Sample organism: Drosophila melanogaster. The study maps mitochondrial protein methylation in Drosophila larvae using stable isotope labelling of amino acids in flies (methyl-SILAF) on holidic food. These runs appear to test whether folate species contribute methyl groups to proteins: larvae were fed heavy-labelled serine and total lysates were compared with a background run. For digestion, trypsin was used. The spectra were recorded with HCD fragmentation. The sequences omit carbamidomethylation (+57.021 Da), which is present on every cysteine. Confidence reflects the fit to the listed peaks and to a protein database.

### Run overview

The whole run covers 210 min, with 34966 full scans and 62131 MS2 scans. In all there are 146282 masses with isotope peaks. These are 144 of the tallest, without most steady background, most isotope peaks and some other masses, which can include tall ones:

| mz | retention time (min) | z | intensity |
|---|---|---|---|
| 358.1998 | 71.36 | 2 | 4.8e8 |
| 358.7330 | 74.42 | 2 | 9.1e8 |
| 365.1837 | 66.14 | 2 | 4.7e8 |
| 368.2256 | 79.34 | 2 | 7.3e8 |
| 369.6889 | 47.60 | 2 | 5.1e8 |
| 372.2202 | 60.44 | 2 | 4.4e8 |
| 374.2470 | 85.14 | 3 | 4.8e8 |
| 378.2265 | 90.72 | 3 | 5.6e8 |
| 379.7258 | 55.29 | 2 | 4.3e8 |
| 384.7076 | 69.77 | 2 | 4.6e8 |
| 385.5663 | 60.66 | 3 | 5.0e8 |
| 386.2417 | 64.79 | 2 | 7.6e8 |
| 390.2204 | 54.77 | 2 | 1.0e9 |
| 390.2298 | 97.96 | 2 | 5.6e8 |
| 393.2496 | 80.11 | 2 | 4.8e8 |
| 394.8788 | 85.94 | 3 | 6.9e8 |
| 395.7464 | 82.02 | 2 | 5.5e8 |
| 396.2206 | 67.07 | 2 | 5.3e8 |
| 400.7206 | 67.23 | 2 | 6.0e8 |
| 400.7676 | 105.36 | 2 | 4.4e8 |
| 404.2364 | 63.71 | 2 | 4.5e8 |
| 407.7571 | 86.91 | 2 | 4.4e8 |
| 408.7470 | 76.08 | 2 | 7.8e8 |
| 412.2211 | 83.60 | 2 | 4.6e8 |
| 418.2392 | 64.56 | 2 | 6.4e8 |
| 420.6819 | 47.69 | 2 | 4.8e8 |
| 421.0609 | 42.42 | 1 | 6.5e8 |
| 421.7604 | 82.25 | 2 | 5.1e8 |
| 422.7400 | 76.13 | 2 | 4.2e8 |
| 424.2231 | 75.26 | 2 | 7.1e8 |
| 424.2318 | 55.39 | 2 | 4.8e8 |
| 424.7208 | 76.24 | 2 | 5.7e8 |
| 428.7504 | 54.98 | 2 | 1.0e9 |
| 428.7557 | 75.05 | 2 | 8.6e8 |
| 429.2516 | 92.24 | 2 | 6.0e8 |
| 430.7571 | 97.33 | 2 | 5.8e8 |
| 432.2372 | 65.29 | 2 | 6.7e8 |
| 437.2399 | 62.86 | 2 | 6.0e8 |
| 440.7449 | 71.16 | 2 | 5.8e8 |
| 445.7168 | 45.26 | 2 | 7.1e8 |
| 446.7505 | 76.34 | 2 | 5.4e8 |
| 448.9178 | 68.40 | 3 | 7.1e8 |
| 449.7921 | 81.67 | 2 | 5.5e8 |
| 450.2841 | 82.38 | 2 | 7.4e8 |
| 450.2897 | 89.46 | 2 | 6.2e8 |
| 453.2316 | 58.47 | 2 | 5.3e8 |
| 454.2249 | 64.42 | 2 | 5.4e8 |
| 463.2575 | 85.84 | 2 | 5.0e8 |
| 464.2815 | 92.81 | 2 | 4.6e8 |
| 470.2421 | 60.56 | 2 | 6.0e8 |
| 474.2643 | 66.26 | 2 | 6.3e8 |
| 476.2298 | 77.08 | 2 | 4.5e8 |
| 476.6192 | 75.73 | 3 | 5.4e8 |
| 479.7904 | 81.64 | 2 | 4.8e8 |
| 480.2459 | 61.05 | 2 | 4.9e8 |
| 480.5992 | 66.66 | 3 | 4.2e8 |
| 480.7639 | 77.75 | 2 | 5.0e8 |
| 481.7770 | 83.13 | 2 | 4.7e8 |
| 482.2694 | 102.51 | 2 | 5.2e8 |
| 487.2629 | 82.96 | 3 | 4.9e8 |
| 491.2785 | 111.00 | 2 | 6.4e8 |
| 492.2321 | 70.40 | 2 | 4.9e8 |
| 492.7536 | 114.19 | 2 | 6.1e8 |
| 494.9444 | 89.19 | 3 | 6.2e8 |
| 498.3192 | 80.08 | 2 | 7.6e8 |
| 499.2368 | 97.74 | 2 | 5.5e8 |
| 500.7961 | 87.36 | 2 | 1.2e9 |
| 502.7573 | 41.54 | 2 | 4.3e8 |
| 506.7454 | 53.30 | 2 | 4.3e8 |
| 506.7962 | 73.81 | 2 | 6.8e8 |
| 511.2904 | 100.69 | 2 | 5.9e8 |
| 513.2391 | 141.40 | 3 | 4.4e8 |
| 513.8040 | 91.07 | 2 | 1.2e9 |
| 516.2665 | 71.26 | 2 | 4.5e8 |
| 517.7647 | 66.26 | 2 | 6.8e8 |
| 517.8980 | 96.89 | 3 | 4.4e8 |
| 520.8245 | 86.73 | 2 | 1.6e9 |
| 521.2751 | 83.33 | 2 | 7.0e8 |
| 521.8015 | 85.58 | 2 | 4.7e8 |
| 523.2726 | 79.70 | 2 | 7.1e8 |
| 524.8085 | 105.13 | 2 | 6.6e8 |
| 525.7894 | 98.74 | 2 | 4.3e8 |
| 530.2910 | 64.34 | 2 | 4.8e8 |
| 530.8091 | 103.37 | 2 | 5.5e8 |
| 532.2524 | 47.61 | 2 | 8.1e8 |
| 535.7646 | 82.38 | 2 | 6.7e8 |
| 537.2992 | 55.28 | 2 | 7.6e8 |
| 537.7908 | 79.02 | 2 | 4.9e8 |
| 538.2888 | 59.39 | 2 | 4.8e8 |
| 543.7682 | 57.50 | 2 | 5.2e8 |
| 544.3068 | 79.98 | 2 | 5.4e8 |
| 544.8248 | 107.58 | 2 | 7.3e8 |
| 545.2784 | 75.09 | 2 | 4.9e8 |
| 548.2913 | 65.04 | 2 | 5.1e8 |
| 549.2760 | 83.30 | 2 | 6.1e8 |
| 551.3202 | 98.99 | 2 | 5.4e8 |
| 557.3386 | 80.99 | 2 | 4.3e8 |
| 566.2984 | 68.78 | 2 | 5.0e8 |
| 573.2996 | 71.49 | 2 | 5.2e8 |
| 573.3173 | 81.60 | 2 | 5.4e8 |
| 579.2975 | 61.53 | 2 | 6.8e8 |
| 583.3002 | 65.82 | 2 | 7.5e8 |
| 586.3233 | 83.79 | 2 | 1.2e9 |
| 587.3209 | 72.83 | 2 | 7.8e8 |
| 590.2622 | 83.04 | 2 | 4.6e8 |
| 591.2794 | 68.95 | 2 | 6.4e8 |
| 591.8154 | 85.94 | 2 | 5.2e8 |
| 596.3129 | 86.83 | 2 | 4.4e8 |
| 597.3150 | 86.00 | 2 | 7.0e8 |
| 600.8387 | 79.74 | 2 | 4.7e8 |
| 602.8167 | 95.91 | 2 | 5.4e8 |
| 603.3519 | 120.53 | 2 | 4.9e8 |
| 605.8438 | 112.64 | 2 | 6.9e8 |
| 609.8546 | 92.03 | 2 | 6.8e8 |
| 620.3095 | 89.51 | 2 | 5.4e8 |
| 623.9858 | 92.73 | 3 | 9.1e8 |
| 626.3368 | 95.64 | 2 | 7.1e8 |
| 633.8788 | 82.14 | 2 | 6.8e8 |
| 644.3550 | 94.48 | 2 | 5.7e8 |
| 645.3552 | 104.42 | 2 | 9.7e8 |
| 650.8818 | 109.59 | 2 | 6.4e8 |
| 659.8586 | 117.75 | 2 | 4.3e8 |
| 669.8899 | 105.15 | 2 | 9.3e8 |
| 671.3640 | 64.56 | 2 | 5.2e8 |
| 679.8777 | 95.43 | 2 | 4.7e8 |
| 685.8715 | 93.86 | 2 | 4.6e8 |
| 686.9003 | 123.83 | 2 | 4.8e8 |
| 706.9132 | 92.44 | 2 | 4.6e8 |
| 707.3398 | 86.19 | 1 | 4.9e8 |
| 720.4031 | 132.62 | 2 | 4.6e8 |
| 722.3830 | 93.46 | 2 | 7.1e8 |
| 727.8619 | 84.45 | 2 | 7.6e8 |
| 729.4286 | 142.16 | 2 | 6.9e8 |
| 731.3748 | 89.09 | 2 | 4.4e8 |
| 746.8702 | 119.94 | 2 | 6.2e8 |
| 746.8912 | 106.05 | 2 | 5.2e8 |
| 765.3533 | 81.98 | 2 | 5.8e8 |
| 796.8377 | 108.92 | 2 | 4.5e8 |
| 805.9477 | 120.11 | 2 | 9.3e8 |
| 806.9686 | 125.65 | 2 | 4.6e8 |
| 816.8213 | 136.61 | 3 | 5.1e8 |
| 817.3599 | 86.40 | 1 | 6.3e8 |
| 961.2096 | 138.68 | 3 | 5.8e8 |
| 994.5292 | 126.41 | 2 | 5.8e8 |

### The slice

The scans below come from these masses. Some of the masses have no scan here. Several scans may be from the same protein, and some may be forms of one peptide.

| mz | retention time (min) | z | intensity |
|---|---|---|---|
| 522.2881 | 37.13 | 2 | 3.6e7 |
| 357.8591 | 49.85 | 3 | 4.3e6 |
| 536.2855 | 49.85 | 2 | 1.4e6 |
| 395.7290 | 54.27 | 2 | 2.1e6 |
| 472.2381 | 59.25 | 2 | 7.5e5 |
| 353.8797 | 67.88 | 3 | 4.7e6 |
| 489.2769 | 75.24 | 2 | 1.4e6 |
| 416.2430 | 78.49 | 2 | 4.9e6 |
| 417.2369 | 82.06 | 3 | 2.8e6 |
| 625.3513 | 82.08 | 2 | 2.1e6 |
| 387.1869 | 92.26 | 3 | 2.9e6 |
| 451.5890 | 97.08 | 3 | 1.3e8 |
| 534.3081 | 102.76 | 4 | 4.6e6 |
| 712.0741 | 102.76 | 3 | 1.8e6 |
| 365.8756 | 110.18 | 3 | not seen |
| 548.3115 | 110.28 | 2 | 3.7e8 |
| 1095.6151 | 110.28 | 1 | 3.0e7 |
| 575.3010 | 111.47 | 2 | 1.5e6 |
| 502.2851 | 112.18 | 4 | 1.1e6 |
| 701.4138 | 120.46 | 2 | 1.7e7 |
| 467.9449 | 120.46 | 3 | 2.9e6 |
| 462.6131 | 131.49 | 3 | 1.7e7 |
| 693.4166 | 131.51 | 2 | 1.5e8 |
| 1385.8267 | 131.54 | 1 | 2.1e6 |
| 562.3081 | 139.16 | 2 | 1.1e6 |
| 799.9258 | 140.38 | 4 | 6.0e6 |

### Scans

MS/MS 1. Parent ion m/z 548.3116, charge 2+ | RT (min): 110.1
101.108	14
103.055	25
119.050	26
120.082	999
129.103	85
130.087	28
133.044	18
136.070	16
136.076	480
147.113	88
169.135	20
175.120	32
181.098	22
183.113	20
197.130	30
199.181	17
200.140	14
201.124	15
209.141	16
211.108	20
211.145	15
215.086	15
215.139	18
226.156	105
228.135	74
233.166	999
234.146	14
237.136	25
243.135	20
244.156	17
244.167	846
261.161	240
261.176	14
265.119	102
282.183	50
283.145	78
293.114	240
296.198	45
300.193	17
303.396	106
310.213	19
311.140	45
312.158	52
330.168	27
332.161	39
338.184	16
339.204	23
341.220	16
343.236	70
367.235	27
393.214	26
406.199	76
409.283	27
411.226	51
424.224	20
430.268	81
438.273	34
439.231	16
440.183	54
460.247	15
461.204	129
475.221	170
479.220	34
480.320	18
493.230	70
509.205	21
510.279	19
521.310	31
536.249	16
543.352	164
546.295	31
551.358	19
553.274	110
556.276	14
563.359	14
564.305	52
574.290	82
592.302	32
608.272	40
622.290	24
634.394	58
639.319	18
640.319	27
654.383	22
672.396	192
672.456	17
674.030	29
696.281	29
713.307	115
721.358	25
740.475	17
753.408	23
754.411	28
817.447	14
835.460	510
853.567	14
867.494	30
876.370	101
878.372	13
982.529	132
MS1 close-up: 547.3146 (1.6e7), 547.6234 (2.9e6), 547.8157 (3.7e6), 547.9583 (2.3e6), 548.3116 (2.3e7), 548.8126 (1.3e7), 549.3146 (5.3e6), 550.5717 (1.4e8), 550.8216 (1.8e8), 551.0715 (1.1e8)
Interpreted peaks: {"147.113": "y1", "244.167": "y2", "343.236": "y3", "430.268": "y4", "543.352": "y5", "672.396": "y6", "835.460": "y7", "982.529": "y8", "261.161": "b2", "424.224": "b3", "553.274": "b4", "129.103": "y1-H2O", "130.087": "y1-NH3", "226.156": "y2-H2O", "654.383": "y6-H2O", "817.447": "y7-H2O", "233.166": "a2", "169.135": "int VP-CO", "183.113": "int LS-H2O", "197.130": "int VP", "201.124": "int LS", "215.139": "int EL-CO", "243.135": "int EL", "265.119": "int YE-CO", "282.183": "int LSV-H2O", "283.145": "int FY-CO", "293.114": "int YE", "300.193": "int LSV", "311.140": "int FY", "312.158": "int ELS-H2O", "330.168": "int ELS", "406.199": "int YEL", "440.183": "int FYE", "493.230": "int YELS", "101.108": "imm(K)", "120.082": "imm(F)", "136.076": "imm(Y)"}
Candidate peptides:
1. LFYELSVPK, 99%
From: Cytochrome c oxidase subunit 7A, mitochondrial (COX7A, Q9VHS2)
Probably co-isolated: LPVVAATIYCNTYR [z=3] - y1 175.120, b2 211.145, b3 310.213, y2 338.184, b4 409.283, y3 439.231, b5 480.320, b6 551.358, y5 713.307, y6 876.370

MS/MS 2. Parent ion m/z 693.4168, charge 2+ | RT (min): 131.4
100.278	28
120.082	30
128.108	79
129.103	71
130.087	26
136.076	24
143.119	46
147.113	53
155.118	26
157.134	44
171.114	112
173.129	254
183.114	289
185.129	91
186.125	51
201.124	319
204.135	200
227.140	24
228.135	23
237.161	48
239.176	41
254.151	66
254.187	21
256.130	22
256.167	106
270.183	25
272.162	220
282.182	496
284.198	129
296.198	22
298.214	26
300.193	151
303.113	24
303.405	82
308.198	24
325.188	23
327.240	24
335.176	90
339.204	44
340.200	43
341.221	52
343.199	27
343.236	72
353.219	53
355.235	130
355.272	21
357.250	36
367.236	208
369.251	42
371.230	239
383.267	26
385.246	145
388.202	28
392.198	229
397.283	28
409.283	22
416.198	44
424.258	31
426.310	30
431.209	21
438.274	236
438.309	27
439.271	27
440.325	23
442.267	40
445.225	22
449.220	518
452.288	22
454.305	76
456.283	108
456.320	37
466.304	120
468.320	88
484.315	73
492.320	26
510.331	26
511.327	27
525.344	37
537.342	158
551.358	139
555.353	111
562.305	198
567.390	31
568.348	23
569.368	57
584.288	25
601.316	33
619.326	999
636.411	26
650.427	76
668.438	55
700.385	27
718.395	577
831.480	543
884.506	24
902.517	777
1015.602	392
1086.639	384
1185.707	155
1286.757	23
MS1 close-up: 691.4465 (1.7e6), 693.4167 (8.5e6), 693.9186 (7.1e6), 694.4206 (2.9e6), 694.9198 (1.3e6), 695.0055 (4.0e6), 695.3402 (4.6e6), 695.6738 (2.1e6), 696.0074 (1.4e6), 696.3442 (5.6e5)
Interpreted peaks: {"147.113": "y1", "204.135": "y2", "335.176": "y3", "392.198": "y4", "449.220": "y5", "562.305": "y6", "619.326": "y7", "718.395": "y8", "831.480": "y9", "902.517": "y10", "1015.602": "y11", "1086.639": "y12", "1185.707": "y13", "1286.757": "y14", "201.124": "b2", "300.193": "b3", "371.230": "b4", "484.315": "b5", "555.353": "b6", "668.438": "b7", "129.103": "y1-H2O", "130.087": "y1-NH3", "186.125": "y2-H2O", "183.114": "b2-H2O", "282.182": "b3-H2O", "353.219": "b4-H2O", "466.304": "b5-H2O", "537.342": "b6-H2O", "650.427": "b7-H2O", "173.129": "a2", "343.236": "a4", "456.320": "a5", "143.119": "int VA-CO", "157.134": "int AL-CO", "171.114": "int VA", "185.129": "int AL", "228.135": "int GIG", "254.151": "int TVA-H2O", "256.167": "int ALA", "270.183": "int LVG", "272.162": "int TVA", "284.198": "int VAL", "298.214": "int LAL", "303.113": "int GGMG", "341.221": "int ALVG", "355.235": "int VALA", "369.251": "int ALAL", "383.267": "int LVGI", "385.246": "int TVAL", "397.283": "int LALV"}
Candidate peptides:
1. VTVALALVGIGGMGK, 99%
From: Cytochrome c oxidase subunit 7A, mitochondrial (COX7A, Q9VHS2)

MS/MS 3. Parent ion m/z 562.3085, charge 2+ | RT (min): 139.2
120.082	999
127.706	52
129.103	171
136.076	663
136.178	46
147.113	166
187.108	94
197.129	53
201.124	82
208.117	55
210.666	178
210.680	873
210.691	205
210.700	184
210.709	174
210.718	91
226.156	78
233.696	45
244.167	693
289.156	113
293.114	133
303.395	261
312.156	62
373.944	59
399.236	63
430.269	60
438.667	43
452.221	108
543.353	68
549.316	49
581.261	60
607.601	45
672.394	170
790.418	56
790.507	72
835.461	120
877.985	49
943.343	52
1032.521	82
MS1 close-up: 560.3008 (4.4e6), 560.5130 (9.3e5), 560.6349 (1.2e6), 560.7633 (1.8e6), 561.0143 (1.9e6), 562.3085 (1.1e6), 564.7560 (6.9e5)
Compared with scan 1, the neutral mass is about 27.99 Da heavier. Shared peaks include that scan's y1, y2, y4, y5, y6 and y7. Shifted by that mass: that scan's b2 to 289.156, b3 to 452.221, b4 to 581.261.
Interpreted peaks: {"147.113": "y1", "244.167": "y2", "430.269": "y4", "543.353": "y5", "672.394": "y6", "835.461": "y7", "289.156": "b2", "452.221": "b3", "581.261": "b4", "129.103": "y1-H2O", "226.156": "y2-H2O", "187.108": "int SV", "197.129": "int VP", "201.124": "int LS", "293.114": "int YE", "120.082": "imm(F)", "136.076": "imm(Y)"}
Candidate peptides:
1. [Formyl]-LFYELSVPK, 90%
From: Cytochrome c oxidase subunit 7A, mitochondrial (COX7A, Q9VHS2)

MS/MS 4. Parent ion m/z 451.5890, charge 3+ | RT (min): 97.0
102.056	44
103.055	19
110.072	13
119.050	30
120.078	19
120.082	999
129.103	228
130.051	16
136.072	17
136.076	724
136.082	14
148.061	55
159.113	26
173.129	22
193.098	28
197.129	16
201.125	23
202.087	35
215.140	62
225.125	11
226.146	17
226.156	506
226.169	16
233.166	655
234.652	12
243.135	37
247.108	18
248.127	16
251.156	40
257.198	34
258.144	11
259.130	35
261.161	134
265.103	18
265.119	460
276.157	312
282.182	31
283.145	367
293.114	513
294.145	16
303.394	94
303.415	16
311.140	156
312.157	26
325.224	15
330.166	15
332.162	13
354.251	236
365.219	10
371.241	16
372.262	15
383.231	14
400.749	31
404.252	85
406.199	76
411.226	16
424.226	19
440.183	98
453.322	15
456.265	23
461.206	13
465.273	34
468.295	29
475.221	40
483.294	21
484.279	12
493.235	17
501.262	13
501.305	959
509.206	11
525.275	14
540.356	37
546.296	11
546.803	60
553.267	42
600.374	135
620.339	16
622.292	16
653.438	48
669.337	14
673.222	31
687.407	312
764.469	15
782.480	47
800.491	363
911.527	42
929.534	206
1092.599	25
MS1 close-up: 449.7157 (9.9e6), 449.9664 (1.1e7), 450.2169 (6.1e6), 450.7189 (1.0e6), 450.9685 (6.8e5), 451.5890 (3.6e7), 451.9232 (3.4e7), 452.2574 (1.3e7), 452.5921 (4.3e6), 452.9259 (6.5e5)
Compared with scan 1, this peptide measures about 257.14 Da heavier. Shared peaks include scan 1's b2, b3 and b4. Moved by the same mass: that scan's y1 to 404.252 (y3 here), y2 to 501.305 (y4 here), y3 to 600.374 (y5 here), y4 to 687.407 (y6 here), y5 to 800.491 (y7 here).
Interpreted peaks: {"148.061": "y1", "276.157": "y2", "404.252": "y3", "501.305": "y4", "251.156": "y4 2+", "600.374": "y5", "687.407": "y6", "800.491": "y7", "400.749": "y7 2+", "929.534": "y8", "465.273": "y8 2+", "1092.599": "y9", "546.803": "y9 2+", "620.339": "y10 2+", "261.161": "b2", "424.226": "b3", "553.267": "b4", "130.051": "y1-H2O", "258.144": "y2-H2O", "259.130": "y2-NH3", "483.294": "y4-H2O", "484.279": "y4-NH3", "782.480": "y7-H2O", "911.527": "y8-H2O", "456.265": "y8-H2O 2+", "233.166": "a2", "525.275": "a4", "173.129": "int LS-CO", "197.129": "int VP", "201.125": "int LS", "215.140": "int EL-CO", "225.125": "int EL-H2O", "226.156": "int PK", "243.135": "int EL", "257.198": "int KK", "265.119": "int YE-CO", "283.145": "int FY-CO", "293.114": "int YE", "311.140": "int FY", "312.157": "int ELS-H2O", "325.224": "int VPK", "330.166": "int ELS", "354.251": "int PKK", "406.199": "int YEL", "440.183": "int FYE", "453.322": "int VPKK", "493.235": "int YELS", "102.056": "imm(E)", "120.082": "imm(F)", "136.076": "imm(Y)"}
Candidate peptides:
1. LFYELSVPKKE, 99%
From: Cytochrome c oxidase subunit 7A, mitochondrial (COX7A, Q9VHS2)

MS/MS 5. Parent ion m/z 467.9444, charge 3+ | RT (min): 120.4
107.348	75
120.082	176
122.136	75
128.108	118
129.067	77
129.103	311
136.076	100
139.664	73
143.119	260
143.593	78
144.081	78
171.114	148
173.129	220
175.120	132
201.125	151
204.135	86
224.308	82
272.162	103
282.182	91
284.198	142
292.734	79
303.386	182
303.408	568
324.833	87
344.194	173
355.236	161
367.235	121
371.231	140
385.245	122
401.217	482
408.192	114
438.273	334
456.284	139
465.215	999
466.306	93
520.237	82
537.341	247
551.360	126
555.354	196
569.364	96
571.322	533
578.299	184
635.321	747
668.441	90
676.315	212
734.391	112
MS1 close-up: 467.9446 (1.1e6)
Compared with scan 2, the neutral mass is about 15.99 Da heavier. Shared peaks include that scan's b2, b4, b6, b7 and y2. Shifted by that mass: scan 2's y4 to 408.192, y5 to 465.215, y6 to 578.299, y7 to 635.321, y8 to 734.391.
Interpreted peaks: {"204.135": "y2", "408.192": "y4", "465.215": "y5", "578.299": "y6", "635.321": "y7", "734.391": "y8", "201.125": "b2", "371.231": "b4", "555.354": "b6", "668.441": "b7", "129.103": "y1-H2O", "344.194": "y4-CH4SO", "401.217": "y5-CH4SO", "571.322": "y7-CH4SO", "282.182": "b3-H2O", "466.306": "b5-H2O", "537.341": "b6-H2O", "173.129": "a2", "272.162": "int TVA", "284.198": "int VAL", "355.236": "int VALA", "385.245": "int TVAL"}
Candidate peptides:
1. VTVALALVGIGGM[Oxidation]GK, 99%
From: Cytochrome c oxidase subunit 7A, mitochondrial (COX7A, Q9VHS2)

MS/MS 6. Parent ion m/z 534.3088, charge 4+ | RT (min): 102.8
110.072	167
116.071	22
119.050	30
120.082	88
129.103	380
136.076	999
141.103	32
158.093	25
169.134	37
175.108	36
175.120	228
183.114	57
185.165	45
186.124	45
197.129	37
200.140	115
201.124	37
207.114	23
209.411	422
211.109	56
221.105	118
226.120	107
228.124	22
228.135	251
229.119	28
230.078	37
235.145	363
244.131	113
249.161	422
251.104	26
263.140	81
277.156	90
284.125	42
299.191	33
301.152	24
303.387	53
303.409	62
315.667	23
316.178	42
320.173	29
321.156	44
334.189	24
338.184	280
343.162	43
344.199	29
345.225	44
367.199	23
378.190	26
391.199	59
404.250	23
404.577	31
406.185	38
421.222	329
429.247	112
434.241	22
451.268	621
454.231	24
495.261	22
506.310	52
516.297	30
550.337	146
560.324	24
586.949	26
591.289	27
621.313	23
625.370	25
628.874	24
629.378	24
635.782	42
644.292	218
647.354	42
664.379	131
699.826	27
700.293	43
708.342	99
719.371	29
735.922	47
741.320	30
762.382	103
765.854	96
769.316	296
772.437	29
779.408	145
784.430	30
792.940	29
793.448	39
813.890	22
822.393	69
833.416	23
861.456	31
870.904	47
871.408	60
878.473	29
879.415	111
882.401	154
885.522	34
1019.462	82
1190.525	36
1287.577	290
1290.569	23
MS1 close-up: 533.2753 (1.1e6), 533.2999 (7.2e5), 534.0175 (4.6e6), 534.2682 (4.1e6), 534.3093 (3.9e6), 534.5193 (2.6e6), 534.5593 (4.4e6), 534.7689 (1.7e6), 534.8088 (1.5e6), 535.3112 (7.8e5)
Interpreted peaks: {"175.120": "y1", "338.184": "y2", "451.268": "y3", "550.337": "y4", "664.379": "y5", "779.408": "y6", "878.473": "y7", "244.131": "b2", "301.152": "b3", "429.247": "b4", "625.370": "b6", "772.437": "b7", "885.522": "b8", "628.874": "b12 2+", "735.922": "b14 2+", "792.940": "b15 2+", "158.093": "y1-NH3", "320.173": "y2-H2O", "321.156": "y2-NH3", "434.241": "y3-NH3", "647.354": "y5-NH3", "762.382": "y6-NH3", "861.456": "y7-NH3", "226.120": "b2-H2O", "284.125": "b3-NH3", "784.430": "b15-NH3 2+", "344.199": "int PVF", "120.082": "imm(F)", "136.076": "imm(Y)", "629.378": "b12 2+ isotope", "793.448": "b15 2+ isotope"}
Candidate peptides:
1. KDGKPVFLKGSVVDNVLYR, 99%
From: Cytochrome c oxidase subunit 7A, mitochondrial (COX7A, Q9VHS2)

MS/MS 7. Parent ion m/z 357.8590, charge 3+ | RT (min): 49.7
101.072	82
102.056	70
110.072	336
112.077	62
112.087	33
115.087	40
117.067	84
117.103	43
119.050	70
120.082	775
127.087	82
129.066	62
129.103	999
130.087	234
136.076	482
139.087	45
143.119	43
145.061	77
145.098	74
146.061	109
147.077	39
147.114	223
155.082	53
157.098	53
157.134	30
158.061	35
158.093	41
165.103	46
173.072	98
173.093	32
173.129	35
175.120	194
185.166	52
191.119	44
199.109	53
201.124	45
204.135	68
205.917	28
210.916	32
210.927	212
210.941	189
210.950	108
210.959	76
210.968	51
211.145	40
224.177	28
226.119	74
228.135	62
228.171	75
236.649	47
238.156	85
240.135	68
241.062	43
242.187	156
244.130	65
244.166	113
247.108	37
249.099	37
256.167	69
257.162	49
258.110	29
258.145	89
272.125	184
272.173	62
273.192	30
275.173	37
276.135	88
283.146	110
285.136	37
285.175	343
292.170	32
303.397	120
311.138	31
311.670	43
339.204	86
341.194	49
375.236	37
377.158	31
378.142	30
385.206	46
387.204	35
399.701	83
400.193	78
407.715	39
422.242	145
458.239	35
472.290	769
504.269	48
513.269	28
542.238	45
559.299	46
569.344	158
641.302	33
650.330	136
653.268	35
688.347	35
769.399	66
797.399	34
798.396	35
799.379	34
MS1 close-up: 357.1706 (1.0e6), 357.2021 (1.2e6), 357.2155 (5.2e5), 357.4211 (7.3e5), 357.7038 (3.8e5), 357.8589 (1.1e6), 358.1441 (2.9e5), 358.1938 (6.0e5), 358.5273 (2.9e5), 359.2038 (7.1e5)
Interpreted peaks: {"147.114": "y1", "275.173": "y2", "422.242": "y3", "559.299": "y4", "688.347": "y5", "458.239": "y7 2+", "157.098": "b1", "256.167": "b2", "513.269": "b4", "650.330": "b5", "797.399": "b6", "130.087": "y1-NH3", "257.162": "y2-H2O", "258.145": "y2-NH3", "798.396": "y6-H2O", "799.379": "y6-NH3", "399.701": "y6-H2O 2+", "400.193": "y6-NH3 2+", "238.156": "b2-H2O", "129.103": "a1", "228.171": "a2", "769.399": "a6", "542.238": "int QEHF", "101.072": "imm(Q)", "102.056": "imm(E)", "110.072": "imm(H)", "120.082": "imm(F)"}
Candidate peptides:
1. [Formyl]-KVQEHFQK, 85%
From: Cytochrome c oxidase subunit 7A, mitochondrial (COX7A, Q9VHS2)

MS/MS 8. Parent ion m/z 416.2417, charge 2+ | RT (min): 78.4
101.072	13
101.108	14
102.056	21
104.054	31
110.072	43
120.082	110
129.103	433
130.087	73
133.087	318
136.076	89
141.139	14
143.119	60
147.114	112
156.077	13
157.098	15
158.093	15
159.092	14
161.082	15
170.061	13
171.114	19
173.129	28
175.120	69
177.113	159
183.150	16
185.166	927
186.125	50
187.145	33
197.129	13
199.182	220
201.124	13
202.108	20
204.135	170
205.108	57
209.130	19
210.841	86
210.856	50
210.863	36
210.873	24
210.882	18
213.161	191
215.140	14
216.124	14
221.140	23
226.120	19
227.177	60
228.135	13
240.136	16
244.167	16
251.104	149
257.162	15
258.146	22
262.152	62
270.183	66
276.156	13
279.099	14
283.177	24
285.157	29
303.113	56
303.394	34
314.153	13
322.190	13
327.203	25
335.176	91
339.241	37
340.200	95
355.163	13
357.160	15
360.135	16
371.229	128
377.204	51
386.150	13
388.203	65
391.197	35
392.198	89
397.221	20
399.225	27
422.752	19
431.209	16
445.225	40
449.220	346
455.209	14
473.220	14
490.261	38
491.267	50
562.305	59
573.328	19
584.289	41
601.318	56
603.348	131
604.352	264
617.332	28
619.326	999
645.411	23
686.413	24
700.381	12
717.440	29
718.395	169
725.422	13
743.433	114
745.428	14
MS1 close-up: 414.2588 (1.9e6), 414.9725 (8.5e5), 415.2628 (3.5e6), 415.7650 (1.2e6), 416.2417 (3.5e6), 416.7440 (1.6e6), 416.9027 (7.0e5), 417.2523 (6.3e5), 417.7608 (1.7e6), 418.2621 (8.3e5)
Against scan 2, the neutral mass is about 554.35 Da lighter. Shared peaks include scan 2's y1, y2, y3, y4, y5, y6, y7 and y8.
Interpreted peaks: {"147.114": "y1", "204.135": "y2", "335.176": "y3", "392.198": "y4", "449.220": "y5", "562.305": "y6", "619.326": "y7", "718.395": "y8", "213.161": "b2", "270.183": "b3", "129.103": "y1-H2O", "130.087": "y1-NH3", "186.125": "y2-H2O", "185.166": "a2", "143.119": "int GI-CO", "157.098": "int VG", "171.114": "int GI", "228.135": "int GIG", "285.157": "int GIGG", "303.113": "int GGMG", "327.203": "int VGIG", "101.108": "imm(K)", "104.054": "imm(M)"}
Candidate peptides:
1. LVGIGGMGK, 99%
From: Cytochrome c oxidase subunit 7A, mitochondrial (COX7A, Q9VHS2)

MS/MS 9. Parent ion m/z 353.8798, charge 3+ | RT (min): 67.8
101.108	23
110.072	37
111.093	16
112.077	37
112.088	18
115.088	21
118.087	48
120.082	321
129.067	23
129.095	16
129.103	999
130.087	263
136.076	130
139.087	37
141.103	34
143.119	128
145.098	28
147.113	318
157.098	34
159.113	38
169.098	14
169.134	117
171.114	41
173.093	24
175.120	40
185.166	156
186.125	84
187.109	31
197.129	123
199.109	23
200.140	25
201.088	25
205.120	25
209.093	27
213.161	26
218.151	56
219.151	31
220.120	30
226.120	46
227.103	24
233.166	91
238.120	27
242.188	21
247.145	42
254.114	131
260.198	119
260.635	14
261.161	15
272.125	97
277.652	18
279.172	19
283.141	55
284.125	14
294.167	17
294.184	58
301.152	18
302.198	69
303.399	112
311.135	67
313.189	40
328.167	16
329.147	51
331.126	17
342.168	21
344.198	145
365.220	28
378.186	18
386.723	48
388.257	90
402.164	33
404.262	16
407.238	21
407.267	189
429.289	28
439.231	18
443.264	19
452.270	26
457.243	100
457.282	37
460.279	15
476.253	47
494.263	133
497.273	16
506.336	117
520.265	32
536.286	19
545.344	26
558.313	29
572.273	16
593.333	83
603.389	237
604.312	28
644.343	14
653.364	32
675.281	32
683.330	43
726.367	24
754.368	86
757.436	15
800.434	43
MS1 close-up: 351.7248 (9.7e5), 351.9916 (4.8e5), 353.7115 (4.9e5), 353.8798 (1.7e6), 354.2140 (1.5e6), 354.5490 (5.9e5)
Interpreted peaks: {"147.113": "y1", "260.198": "y2", "407.267": "y3", "506.336": "y4", "603.389": "y5", "302.198": "y5 2+", "452.270": "y8 2+", "157.098": "b1", "272.125": "b2", "329.147": "b3", "457.243": "b4", "277.652": "b5 2+", "653.364": "b6", "800.434": "b7", "130.087": "y1-NH3", "242.188": "y2-H2O", "443.264": "y8-H2O 2+", "254.114": "b2-H2O", "311.135": "b3-H2O", "439.231": "b4-H2O", "220.120": "b4-H2O 2+", "536.286": "b5-H2O", "129.103": "a1", "301.152": "a3", "169.134": "int PV-CO", "186.125": "int GK", "197.129": "int PV", "219.151": "int VF-CO", "233.166": "int FL-CO", "247.145": "int VF", "261.161": "int FL", "344.198": "int PVF", "457.282": "int PVFL", "101.108": "imm(K)", "120.082": "imm(F)"}
Candidate peptides:
1. [Formyl]-KDGKPVFLK, 90%
From: Cytochrome c oxidase subunit 7A, mitochondrial (COX7A, Q9VHS2)

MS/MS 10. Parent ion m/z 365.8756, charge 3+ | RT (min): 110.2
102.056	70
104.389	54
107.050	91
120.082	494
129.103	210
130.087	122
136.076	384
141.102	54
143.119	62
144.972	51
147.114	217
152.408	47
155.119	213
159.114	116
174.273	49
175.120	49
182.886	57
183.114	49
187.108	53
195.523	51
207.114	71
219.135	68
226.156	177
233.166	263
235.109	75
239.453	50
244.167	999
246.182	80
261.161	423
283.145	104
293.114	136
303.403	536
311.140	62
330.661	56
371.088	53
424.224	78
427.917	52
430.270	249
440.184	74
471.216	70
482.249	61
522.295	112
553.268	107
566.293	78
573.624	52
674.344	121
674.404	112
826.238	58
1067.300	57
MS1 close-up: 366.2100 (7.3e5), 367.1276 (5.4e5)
The same neutral mass as scan 1, at another charge and at about the same time. Shared peaks include scan 1's b2, b3, b4, y1, y2 and y4.
Interpreted peaks: {"147.114": "y1", "244.167": "y2", "430.270": "y4", "261.161": "b2", "424.224": "b3", "553.268": "b4", "129.103": "y1-H2O", "130.087": "y1-NH3", "226.156": "y2-H2O", "233.166": "a2", "159.114": "int SV-CO", "187.108": "int SV", "283.145": "int FY-CO", "293.114": "int YE", "311.140": "int FY", "440.184": "int FYE", "102.056": "imm(E)", "120.082": "imm(F)", "136.076": "imm(Y)"}
Candidate peptides:
1. LFYELSVPK, 99%
From: Cytochrome c oxidase subunit 7A, mitochondrial (COX7A, Q9VHS2)

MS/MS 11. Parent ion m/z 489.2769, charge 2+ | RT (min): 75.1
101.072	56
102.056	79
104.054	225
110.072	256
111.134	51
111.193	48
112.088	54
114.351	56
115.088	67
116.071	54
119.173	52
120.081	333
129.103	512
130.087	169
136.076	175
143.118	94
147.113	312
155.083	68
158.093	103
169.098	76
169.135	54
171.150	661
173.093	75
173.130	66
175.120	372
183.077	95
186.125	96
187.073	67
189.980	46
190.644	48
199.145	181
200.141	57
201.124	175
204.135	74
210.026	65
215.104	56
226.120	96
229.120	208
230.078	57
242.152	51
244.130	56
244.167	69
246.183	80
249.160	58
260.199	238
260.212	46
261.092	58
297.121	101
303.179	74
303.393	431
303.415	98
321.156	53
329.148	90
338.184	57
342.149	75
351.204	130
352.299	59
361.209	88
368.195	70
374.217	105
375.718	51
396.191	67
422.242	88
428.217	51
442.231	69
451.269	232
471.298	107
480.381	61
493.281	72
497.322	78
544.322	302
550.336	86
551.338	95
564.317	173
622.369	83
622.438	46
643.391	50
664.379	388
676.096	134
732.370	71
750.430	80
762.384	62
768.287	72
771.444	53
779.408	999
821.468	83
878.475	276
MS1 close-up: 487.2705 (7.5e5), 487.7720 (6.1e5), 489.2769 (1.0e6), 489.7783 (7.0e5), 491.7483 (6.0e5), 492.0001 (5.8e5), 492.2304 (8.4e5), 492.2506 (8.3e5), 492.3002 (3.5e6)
Against scan 6, the neutral mass is about 1156.67 Da lighter. The peaks in common include that scan's y1, y2, y3, y4, y5, y6 and y7.
Interpreted peaks: {"175.120": "y1", "338.184": "y2", "451.269": "y3", "550.336": "y4", "664.379": "y5", "779.408": "y6", "878.475": "y7", "199.145": "b2", "428.217": "b4", "158.093": "y1-NH3", "321.156": "y2-NH3", "762.384": "y6-NH3", "171.150": "a2", "329.148": "int VDN", "442.231": "int DNVL", "112.088": "imm(R-NH3)", "136.076": "imm(Y)"}
Candidate peptides:
1. VVDNVLYR, 99%
From: Cytochrome c oxidase subunit 7A, mitochondrial (COX7A, Q9VHS2)

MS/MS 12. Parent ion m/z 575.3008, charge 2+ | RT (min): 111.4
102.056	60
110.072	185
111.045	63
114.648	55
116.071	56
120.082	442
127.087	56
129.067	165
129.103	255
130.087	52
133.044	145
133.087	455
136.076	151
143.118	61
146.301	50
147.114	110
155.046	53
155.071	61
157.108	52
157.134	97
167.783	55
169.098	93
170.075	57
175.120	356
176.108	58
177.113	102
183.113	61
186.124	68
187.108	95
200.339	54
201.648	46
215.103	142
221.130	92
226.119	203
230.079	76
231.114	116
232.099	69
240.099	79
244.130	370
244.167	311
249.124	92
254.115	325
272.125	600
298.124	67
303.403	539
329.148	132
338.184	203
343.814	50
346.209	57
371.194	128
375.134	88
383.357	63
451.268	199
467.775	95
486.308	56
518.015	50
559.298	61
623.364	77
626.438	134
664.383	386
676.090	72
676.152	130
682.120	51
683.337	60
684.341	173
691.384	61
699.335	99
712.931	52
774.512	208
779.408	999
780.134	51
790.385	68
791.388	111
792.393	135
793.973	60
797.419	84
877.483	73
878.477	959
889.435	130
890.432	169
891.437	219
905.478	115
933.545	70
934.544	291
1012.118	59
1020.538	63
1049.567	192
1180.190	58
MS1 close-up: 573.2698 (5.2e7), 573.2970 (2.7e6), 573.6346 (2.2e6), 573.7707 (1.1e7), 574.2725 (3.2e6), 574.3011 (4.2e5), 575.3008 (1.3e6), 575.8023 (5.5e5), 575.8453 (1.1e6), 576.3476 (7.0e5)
Against scan 11, this peptide measures about 172.05 Da heavier. Shared peaks include that scan's y1, y2, y3, y5, y6 and y7. Moved by the same mass: that scan's b2 to 371.194 (b4 here).
Interpreted peaks: {"175.120": "y1", "338.184": "y2", "451.268": "y3", "664.383": "y5", "779.408": "y6", "878.477": "y7", "272.125": "b3", "371.194": "b4", "699.335": "b7", "157.108": "y1-H2O", "155.046": "b2-H2O", "254.115": "b3-H2O", "244.130": "a3", "329.148": "int VDN", "136.076": "imm(Y)"}
Candidate peptides:
1. [Formyl]-GSVVDNVLYR, 80%
2. GS[Formyl]VVDNVLYR, 5%
The peaks do not settle the modification site.
From: Cytochrome c oxidase subunit 7A, mitochondrial (COX7A, Q9VHS2)

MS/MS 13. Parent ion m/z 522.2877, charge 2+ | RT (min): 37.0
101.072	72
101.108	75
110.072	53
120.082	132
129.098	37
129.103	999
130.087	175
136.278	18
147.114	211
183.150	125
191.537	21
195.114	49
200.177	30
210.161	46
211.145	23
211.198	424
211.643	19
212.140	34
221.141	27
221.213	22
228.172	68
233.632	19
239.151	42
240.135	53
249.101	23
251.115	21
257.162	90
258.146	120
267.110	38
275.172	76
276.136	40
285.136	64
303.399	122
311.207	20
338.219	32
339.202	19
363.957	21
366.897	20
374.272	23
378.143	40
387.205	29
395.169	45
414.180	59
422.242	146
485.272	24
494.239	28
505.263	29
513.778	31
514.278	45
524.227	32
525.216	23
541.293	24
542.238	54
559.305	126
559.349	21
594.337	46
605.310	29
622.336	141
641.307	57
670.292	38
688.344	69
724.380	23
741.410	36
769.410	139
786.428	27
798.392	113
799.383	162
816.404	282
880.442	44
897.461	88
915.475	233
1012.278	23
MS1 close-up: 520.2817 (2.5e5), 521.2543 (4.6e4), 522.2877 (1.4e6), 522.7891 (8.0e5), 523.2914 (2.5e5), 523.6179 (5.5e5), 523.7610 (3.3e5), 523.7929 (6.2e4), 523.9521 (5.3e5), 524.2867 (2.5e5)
Relative to scan 7, the neutral mass is about 27.99 Da lighter. Recurring here: scan 7's y1, y2, y3, y4 and y5. Shifted by that mass: that scan's b2 to 228.172, b4 to 485.272, b5 to 622.336, b6 to 769.410.
Interpreted peaks: {"147.114": "y1", "275.172": "y2", "422.242": "y3", "559.305": "y4", "688.344": "y5", "816.404": "y6", "915.475": "y7", "228.172": "b2", "485.272": "b4", "622.336": "b5", "769.410": "b6", "897.461": "b7", "129.103": "y1-H2O", "130.087": "y1-NH3", "257.162": "y2-H2O", "258.146": "y2-NH3", "541.293": "y4-H2O", "798.392": "y6-H2O", "799.383": "y6-NH3", "210.161": "b2-H2O", "211.145": "b2-NH3", "338.219": "b3-H2O", "339.202": "b3-NH3", "605.310": "b5-NH3", "880.442": "b7-NH3", "101.108": "a1", "200.177": "a2", "594.337": "a5", "741.410": "a6", "513.778": "precursor-NH3 2+", "249.101": "int EH-H2O", "267.110": "int EH", "276.136": "int FQ", "285.136": "int HF", "395.169": "int QEH", "414.180": "int EHF", "494.239": "int VQEH", "542.238": "int QEHF", "101.072": "imm(Q)", "110.072": "imm(H)", "120.082": "imm(F)"}
Candidate peptides:
1. KVQEHFQK, 99%
From: Cytochrome c oxidase subunit 7A, mitochondrial (COX7A, Q9VHS2)

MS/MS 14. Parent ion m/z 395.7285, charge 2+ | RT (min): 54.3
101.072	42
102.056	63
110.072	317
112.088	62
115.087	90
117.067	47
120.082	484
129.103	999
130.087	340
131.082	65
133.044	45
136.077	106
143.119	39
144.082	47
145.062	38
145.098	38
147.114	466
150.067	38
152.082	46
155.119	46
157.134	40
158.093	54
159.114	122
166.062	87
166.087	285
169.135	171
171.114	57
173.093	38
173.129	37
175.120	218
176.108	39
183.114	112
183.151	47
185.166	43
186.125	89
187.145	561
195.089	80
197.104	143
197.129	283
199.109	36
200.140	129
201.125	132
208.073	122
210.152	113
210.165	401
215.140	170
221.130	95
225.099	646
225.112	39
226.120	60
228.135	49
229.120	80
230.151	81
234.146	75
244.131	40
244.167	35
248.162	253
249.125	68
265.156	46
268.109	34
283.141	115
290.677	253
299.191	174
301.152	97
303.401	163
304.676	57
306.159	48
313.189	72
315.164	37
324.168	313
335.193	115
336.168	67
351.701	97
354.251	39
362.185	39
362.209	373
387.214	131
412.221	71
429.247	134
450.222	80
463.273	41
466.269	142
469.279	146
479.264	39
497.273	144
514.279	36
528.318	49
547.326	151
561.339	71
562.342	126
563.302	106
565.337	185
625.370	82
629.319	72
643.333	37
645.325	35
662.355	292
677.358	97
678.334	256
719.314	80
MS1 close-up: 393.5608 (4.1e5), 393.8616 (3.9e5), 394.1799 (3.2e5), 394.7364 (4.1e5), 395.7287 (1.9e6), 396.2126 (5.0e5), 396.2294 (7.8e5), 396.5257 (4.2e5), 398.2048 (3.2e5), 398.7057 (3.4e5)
Against scan 6, the neutral mass is about 1343.76 Da lighter. Recurring here: scan 6's b2, b3, b4 and b6.
Interpreted peaks: {"166.087": "y1", "265.156": "y2", "362.209": "y3", "547.326": "y5", "662.355": "y6", "244.131": "b2", "301.152": "b3", "429.247": "b4", "625.370": "b6", "313.189": "b6 2+", "645.325": "y6-NH3", "226.120": "b2-H2O", "283.141": "b3-H2O", "412.221": "b4-NH3", "304.676": "b6-NH3 2+", "387.214": "precursor-NH3 2+", "120.082": "imm(F)"}
Candidate peptides:
1. KDGKPVF, 98%
From: Cytochrome c oxidase subunit 7A, mitochondrial (COX7A, Q9VHS2)

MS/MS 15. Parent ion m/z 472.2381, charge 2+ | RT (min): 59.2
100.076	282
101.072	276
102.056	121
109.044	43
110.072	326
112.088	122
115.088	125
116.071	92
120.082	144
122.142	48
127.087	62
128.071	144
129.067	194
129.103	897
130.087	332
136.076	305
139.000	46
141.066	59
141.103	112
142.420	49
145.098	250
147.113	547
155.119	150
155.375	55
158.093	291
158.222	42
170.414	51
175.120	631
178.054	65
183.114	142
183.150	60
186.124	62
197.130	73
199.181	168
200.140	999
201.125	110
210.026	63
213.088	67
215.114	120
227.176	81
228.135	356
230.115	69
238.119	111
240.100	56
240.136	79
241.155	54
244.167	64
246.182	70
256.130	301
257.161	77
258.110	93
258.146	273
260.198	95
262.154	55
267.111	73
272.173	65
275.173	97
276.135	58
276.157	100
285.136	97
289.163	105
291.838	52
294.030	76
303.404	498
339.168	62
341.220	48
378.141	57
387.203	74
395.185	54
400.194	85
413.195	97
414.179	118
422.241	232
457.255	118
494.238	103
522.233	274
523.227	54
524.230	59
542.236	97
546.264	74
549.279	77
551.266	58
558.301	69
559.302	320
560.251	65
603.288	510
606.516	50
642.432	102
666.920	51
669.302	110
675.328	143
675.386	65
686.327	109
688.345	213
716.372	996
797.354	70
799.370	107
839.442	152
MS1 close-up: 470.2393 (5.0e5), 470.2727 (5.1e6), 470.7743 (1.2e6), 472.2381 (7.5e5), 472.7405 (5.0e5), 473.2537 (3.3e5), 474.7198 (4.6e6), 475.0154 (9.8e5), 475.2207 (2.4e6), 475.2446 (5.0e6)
Against scan 7, the neutral mass is about 128.09 Da lighter. Shared peaks include scan 7's y1, y2, y3, y4 and y5. Shifted by that mass: scan 7's b2 to 128.071 (b1 here), b5 to 522.233 (b4 here), b6 to 669.302 (b5 here).
Interpreted peaks: {"147.113": "y1", "275.173": "y2", "422.241": "y3", "559.302": "y4", "688.345": "y5", "128.071": "b1", "256.130": "b2", "522.233": "b4", "669.302": "b5", "797.354": "b6", "129.103": "y1-H2O", "130.087": "y1-NH3", "257.161": "y2-H2O", "258.146": "y2-NH3", "799.370": "y6-NH3", "400.194": "y6-NH3 2+", "238.119": "b2-H2O", "100.076": "a1", "228.135": "a2", "494.238": "a4", "413.195": "int HFQ", "414.179": "int EHF", "542.236": "int QEHF", "101.072": "imm(Q)", "102.056": "imm(E)", "110.072": "imm(H)", "120.082": "imm(F)"}
Candidate peptides:
1. [Formyl]-VQEHFQK, 90%
From: Cytochrome c oxidase subunit 7A, mitochondrial (COX7A, Q9VHS2)

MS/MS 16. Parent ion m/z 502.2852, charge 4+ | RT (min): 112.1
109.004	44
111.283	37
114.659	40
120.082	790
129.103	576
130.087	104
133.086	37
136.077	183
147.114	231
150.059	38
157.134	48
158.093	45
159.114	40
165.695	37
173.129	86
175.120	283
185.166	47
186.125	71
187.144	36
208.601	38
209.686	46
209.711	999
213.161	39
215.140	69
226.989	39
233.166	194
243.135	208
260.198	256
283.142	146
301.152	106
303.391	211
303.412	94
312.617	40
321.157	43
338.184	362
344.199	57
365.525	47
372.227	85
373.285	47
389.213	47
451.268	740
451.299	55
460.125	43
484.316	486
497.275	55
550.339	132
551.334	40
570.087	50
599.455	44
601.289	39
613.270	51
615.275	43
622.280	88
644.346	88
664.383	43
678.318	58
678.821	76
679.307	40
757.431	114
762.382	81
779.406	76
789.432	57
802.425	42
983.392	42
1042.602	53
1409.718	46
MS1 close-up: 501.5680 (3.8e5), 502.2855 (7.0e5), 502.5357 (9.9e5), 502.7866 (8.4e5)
Relative to scan 6, the neutral mass is about 128.09 Da lighter. Recurring here: scan 6's y1, y2, y3, y4, y5 and y6. Shifted by that mass: scan 6's b4 to 301.152 (b3 here), b6 to 497.275 (b5 here), b7 to 644.346 (b6 here), b8 to 757.431 (b7 here).
Interpreted peaks: {"175.120": "y1", "338.184": "y2", "451.268": "y3", "550.339": "y4", "664.383": "y5", "779.406": "y6", "301.152": "b3", "497.275": "b5", "644.346": "b6", "757.431": "b7", "158.093": "y1-NH3", "321.157": "y2-NH3", "762.382": "y6-NH3", "283.142": "b3-H2O", "344.199": "int PVF", "372.227": "int KGSV", "120.082": "imm(F)", "136.077": "imm(Y)"}
Candidate peptides:
1. DGKPVFLKGSVVDNVLYR, 99%
From: Cytochrome c oxidase subunit 7A, mitochondrial (COX7A, Q9VHS2)

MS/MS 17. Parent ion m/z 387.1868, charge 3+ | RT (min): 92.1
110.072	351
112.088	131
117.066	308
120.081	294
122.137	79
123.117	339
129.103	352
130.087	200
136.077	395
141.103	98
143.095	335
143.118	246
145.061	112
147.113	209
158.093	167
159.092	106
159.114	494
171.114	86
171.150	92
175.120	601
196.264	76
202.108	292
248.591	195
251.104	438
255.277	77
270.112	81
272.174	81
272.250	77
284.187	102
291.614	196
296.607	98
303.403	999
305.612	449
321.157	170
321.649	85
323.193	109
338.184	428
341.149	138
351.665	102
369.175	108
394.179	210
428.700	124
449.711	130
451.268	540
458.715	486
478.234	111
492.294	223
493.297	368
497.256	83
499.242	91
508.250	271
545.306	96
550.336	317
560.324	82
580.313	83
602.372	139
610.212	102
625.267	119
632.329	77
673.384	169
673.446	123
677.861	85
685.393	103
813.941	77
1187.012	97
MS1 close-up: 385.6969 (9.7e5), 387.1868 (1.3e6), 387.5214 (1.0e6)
Relative to scan 11, this peptide measures about 182.00 Da heavier. Shared peaks include that scan's y1, y2, y3 and y4. Shifted by that mass: scan 11's b4 to 610.212 (b6 here).
Interpreted peaks: {"175.120": "y1", "338.184": "y2", "451.268": "y3", "550.336": "y4", "458.715": "y7 2+", "508.250": "y8 2+", "145.061": "b2", "610.212": "b6", "158.093": "y1-NH3", "321.157": "y2-NH3", "449.711": "y7-H2O 2+", "499.242": "y8-H2O 2+", "117.066": "a2", "112.088": "imm(R-NH3)", "136.077": "imm(Y)"}
Candidate peptides:
1. GSVVDNVLYR plus a calcium ion in place of two protons (+37.947 Da), site not determined, 90%
From: Cytochrome c oxidase subunit 7A, mitochondrial (COX7A, Q9VHS2)

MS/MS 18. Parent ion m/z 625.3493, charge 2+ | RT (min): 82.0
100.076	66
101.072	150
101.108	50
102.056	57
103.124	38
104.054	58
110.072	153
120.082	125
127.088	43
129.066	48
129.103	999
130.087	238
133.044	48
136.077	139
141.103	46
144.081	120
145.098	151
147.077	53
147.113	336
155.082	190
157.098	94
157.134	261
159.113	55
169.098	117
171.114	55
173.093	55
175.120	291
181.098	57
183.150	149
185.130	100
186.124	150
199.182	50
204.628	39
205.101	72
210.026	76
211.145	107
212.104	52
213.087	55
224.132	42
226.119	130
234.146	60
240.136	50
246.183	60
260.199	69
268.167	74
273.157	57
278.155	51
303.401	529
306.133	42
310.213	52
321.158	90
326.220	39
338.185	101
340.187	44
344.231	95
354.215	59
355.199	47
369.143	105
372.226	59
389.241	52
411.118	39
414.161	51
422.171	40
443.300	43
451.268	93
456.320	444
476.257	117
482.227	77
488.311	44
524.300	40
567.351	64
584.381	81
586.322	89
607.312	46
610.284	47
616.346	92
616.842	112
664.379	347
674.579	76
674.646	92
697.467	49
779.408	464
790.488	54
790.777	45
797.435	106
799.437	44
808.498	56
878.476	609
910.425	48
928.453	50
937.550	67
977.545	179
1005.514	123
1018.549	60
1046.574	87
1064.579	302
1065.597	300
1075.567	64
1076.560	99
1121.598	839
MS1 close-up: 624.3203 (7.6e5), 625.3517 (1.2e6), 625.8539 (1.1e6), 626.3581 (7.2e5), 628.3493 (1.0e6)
Compared with scan 11, this peptide measures about 272.14 Da heavier. Recurring here: that scan's y1, y2, y3, y5, y6 and y7.
Interpreted peaks: {"175.120": "y1", "338.185": "y2", "451.268": "y3", "664.379": "y5", "779.408": "y6", "878.476": "y7", "977.545": "y8", "1064.579": "y9", "1121.598": "y10", "186.124": "b2", "273.157": "b3", "372.226": "b4", "586.322": "b6", "799.437": "b8", "321.158": "y2-NH3", "1046.574": "y9-H2O", "169.098": "b2-NH3", "354.215": "b4-H2O", "355.199": "b4-NH3", "101.108": "a1", "344.231": "a4", "616.346": "precursor-H2O 2+", "616.842": "precursor-NH3 2+", "136.077": "imm(Y)"}
Candidate peptides:
1. KGSVVDNVLYR, 99%
From: Cytochrome c oxidase subunit 7A, mitochondrial (COX7A, Q9VHS2)

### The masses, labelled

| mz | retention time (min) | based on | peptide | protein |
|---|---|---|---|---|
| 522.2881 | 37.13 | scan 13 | KVQEHFQK | COX7A |
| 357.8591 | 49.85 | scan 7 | [Formyl]-KVQEHFQK | COX7A |
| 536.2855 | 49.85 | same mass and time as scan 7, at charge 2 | [Formyl]-KVQEHFQK | COX7A |
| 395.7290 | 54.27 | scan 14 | KDGKPVF | COX7A |
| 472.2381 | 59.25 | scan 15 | [Formyl]-VQEHFQK | COX7A |
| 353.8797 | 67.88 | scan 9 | [Formyl]-KDGKPVFLK | COX7A |
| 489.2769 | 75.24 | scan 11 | VVDNVLYR | COX7A |
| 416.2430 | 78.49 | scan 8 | LVGIGGMGK | COX7A |
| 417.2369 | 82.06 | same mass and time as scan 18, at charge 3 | KGSVVDNVLYR | COX7A |
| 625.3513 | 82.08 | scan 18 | KGSVVDNVLYR | COX7A |
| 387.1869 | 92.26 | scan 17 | GSVVDNVLYR and a calcium ion in place of two protons (+37.947 Da), position not fixed by the fragments | COX7A |
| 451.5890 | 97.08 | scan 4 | LFYELSVPKKE | COX7A |
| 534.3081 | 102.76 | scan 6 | KDGKPVFLKGSVVDNVLYR | COX7A |
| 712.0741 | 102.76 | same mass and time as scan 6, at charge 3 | KDGKPVFLKGSVVDNVLYR | COX7A |
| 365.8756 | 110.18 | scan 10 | LFYELSVPK | COX7A |
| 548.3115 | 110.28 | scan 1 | LFYELSVPK | COX7A |
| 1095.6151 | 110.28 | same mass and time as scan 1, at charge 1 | LFYELSVPK | COX7A |
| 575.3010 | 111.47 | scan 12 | [Formyl]-GSVVDNVLYR (site uncertain) | COX7A |
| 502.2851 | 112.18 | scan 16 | DGKPVFLKGSVVDNVLYR | COX7A |
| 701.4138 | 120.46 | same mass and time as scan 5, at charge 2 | VTVALALVGIGGM[Oxidation]GK | COX7A |
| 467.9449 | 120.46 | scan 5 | VTVALALVGIGGM[Oxidation]GK | COX7A |
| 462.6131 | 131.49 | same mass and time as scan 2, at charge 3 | VTVALALVGIGGMGK | COX7A |
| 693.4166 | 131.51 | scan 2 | VTVALALVGIGGMGK | COX7A |
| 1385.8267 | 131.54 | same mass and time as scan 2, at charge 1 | VTVALALVGIGGMGK | COX7A |
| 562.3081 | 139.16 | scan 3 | [Formyl]-LFYELSVPK | COX7A |
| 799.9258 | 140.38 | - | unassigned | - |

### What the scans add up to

- Scans 1, 2, 3, 4, 5, 6, 7, 8, 9, 10, 11, 12, 13, 14, 15, 16, 17 and 18: 13 peptides of Cytochrome c oxidase subunit 7A, mitochondrial (COX7A, Q9VHS2). These scans cover residues 37-89 of its 89 residues.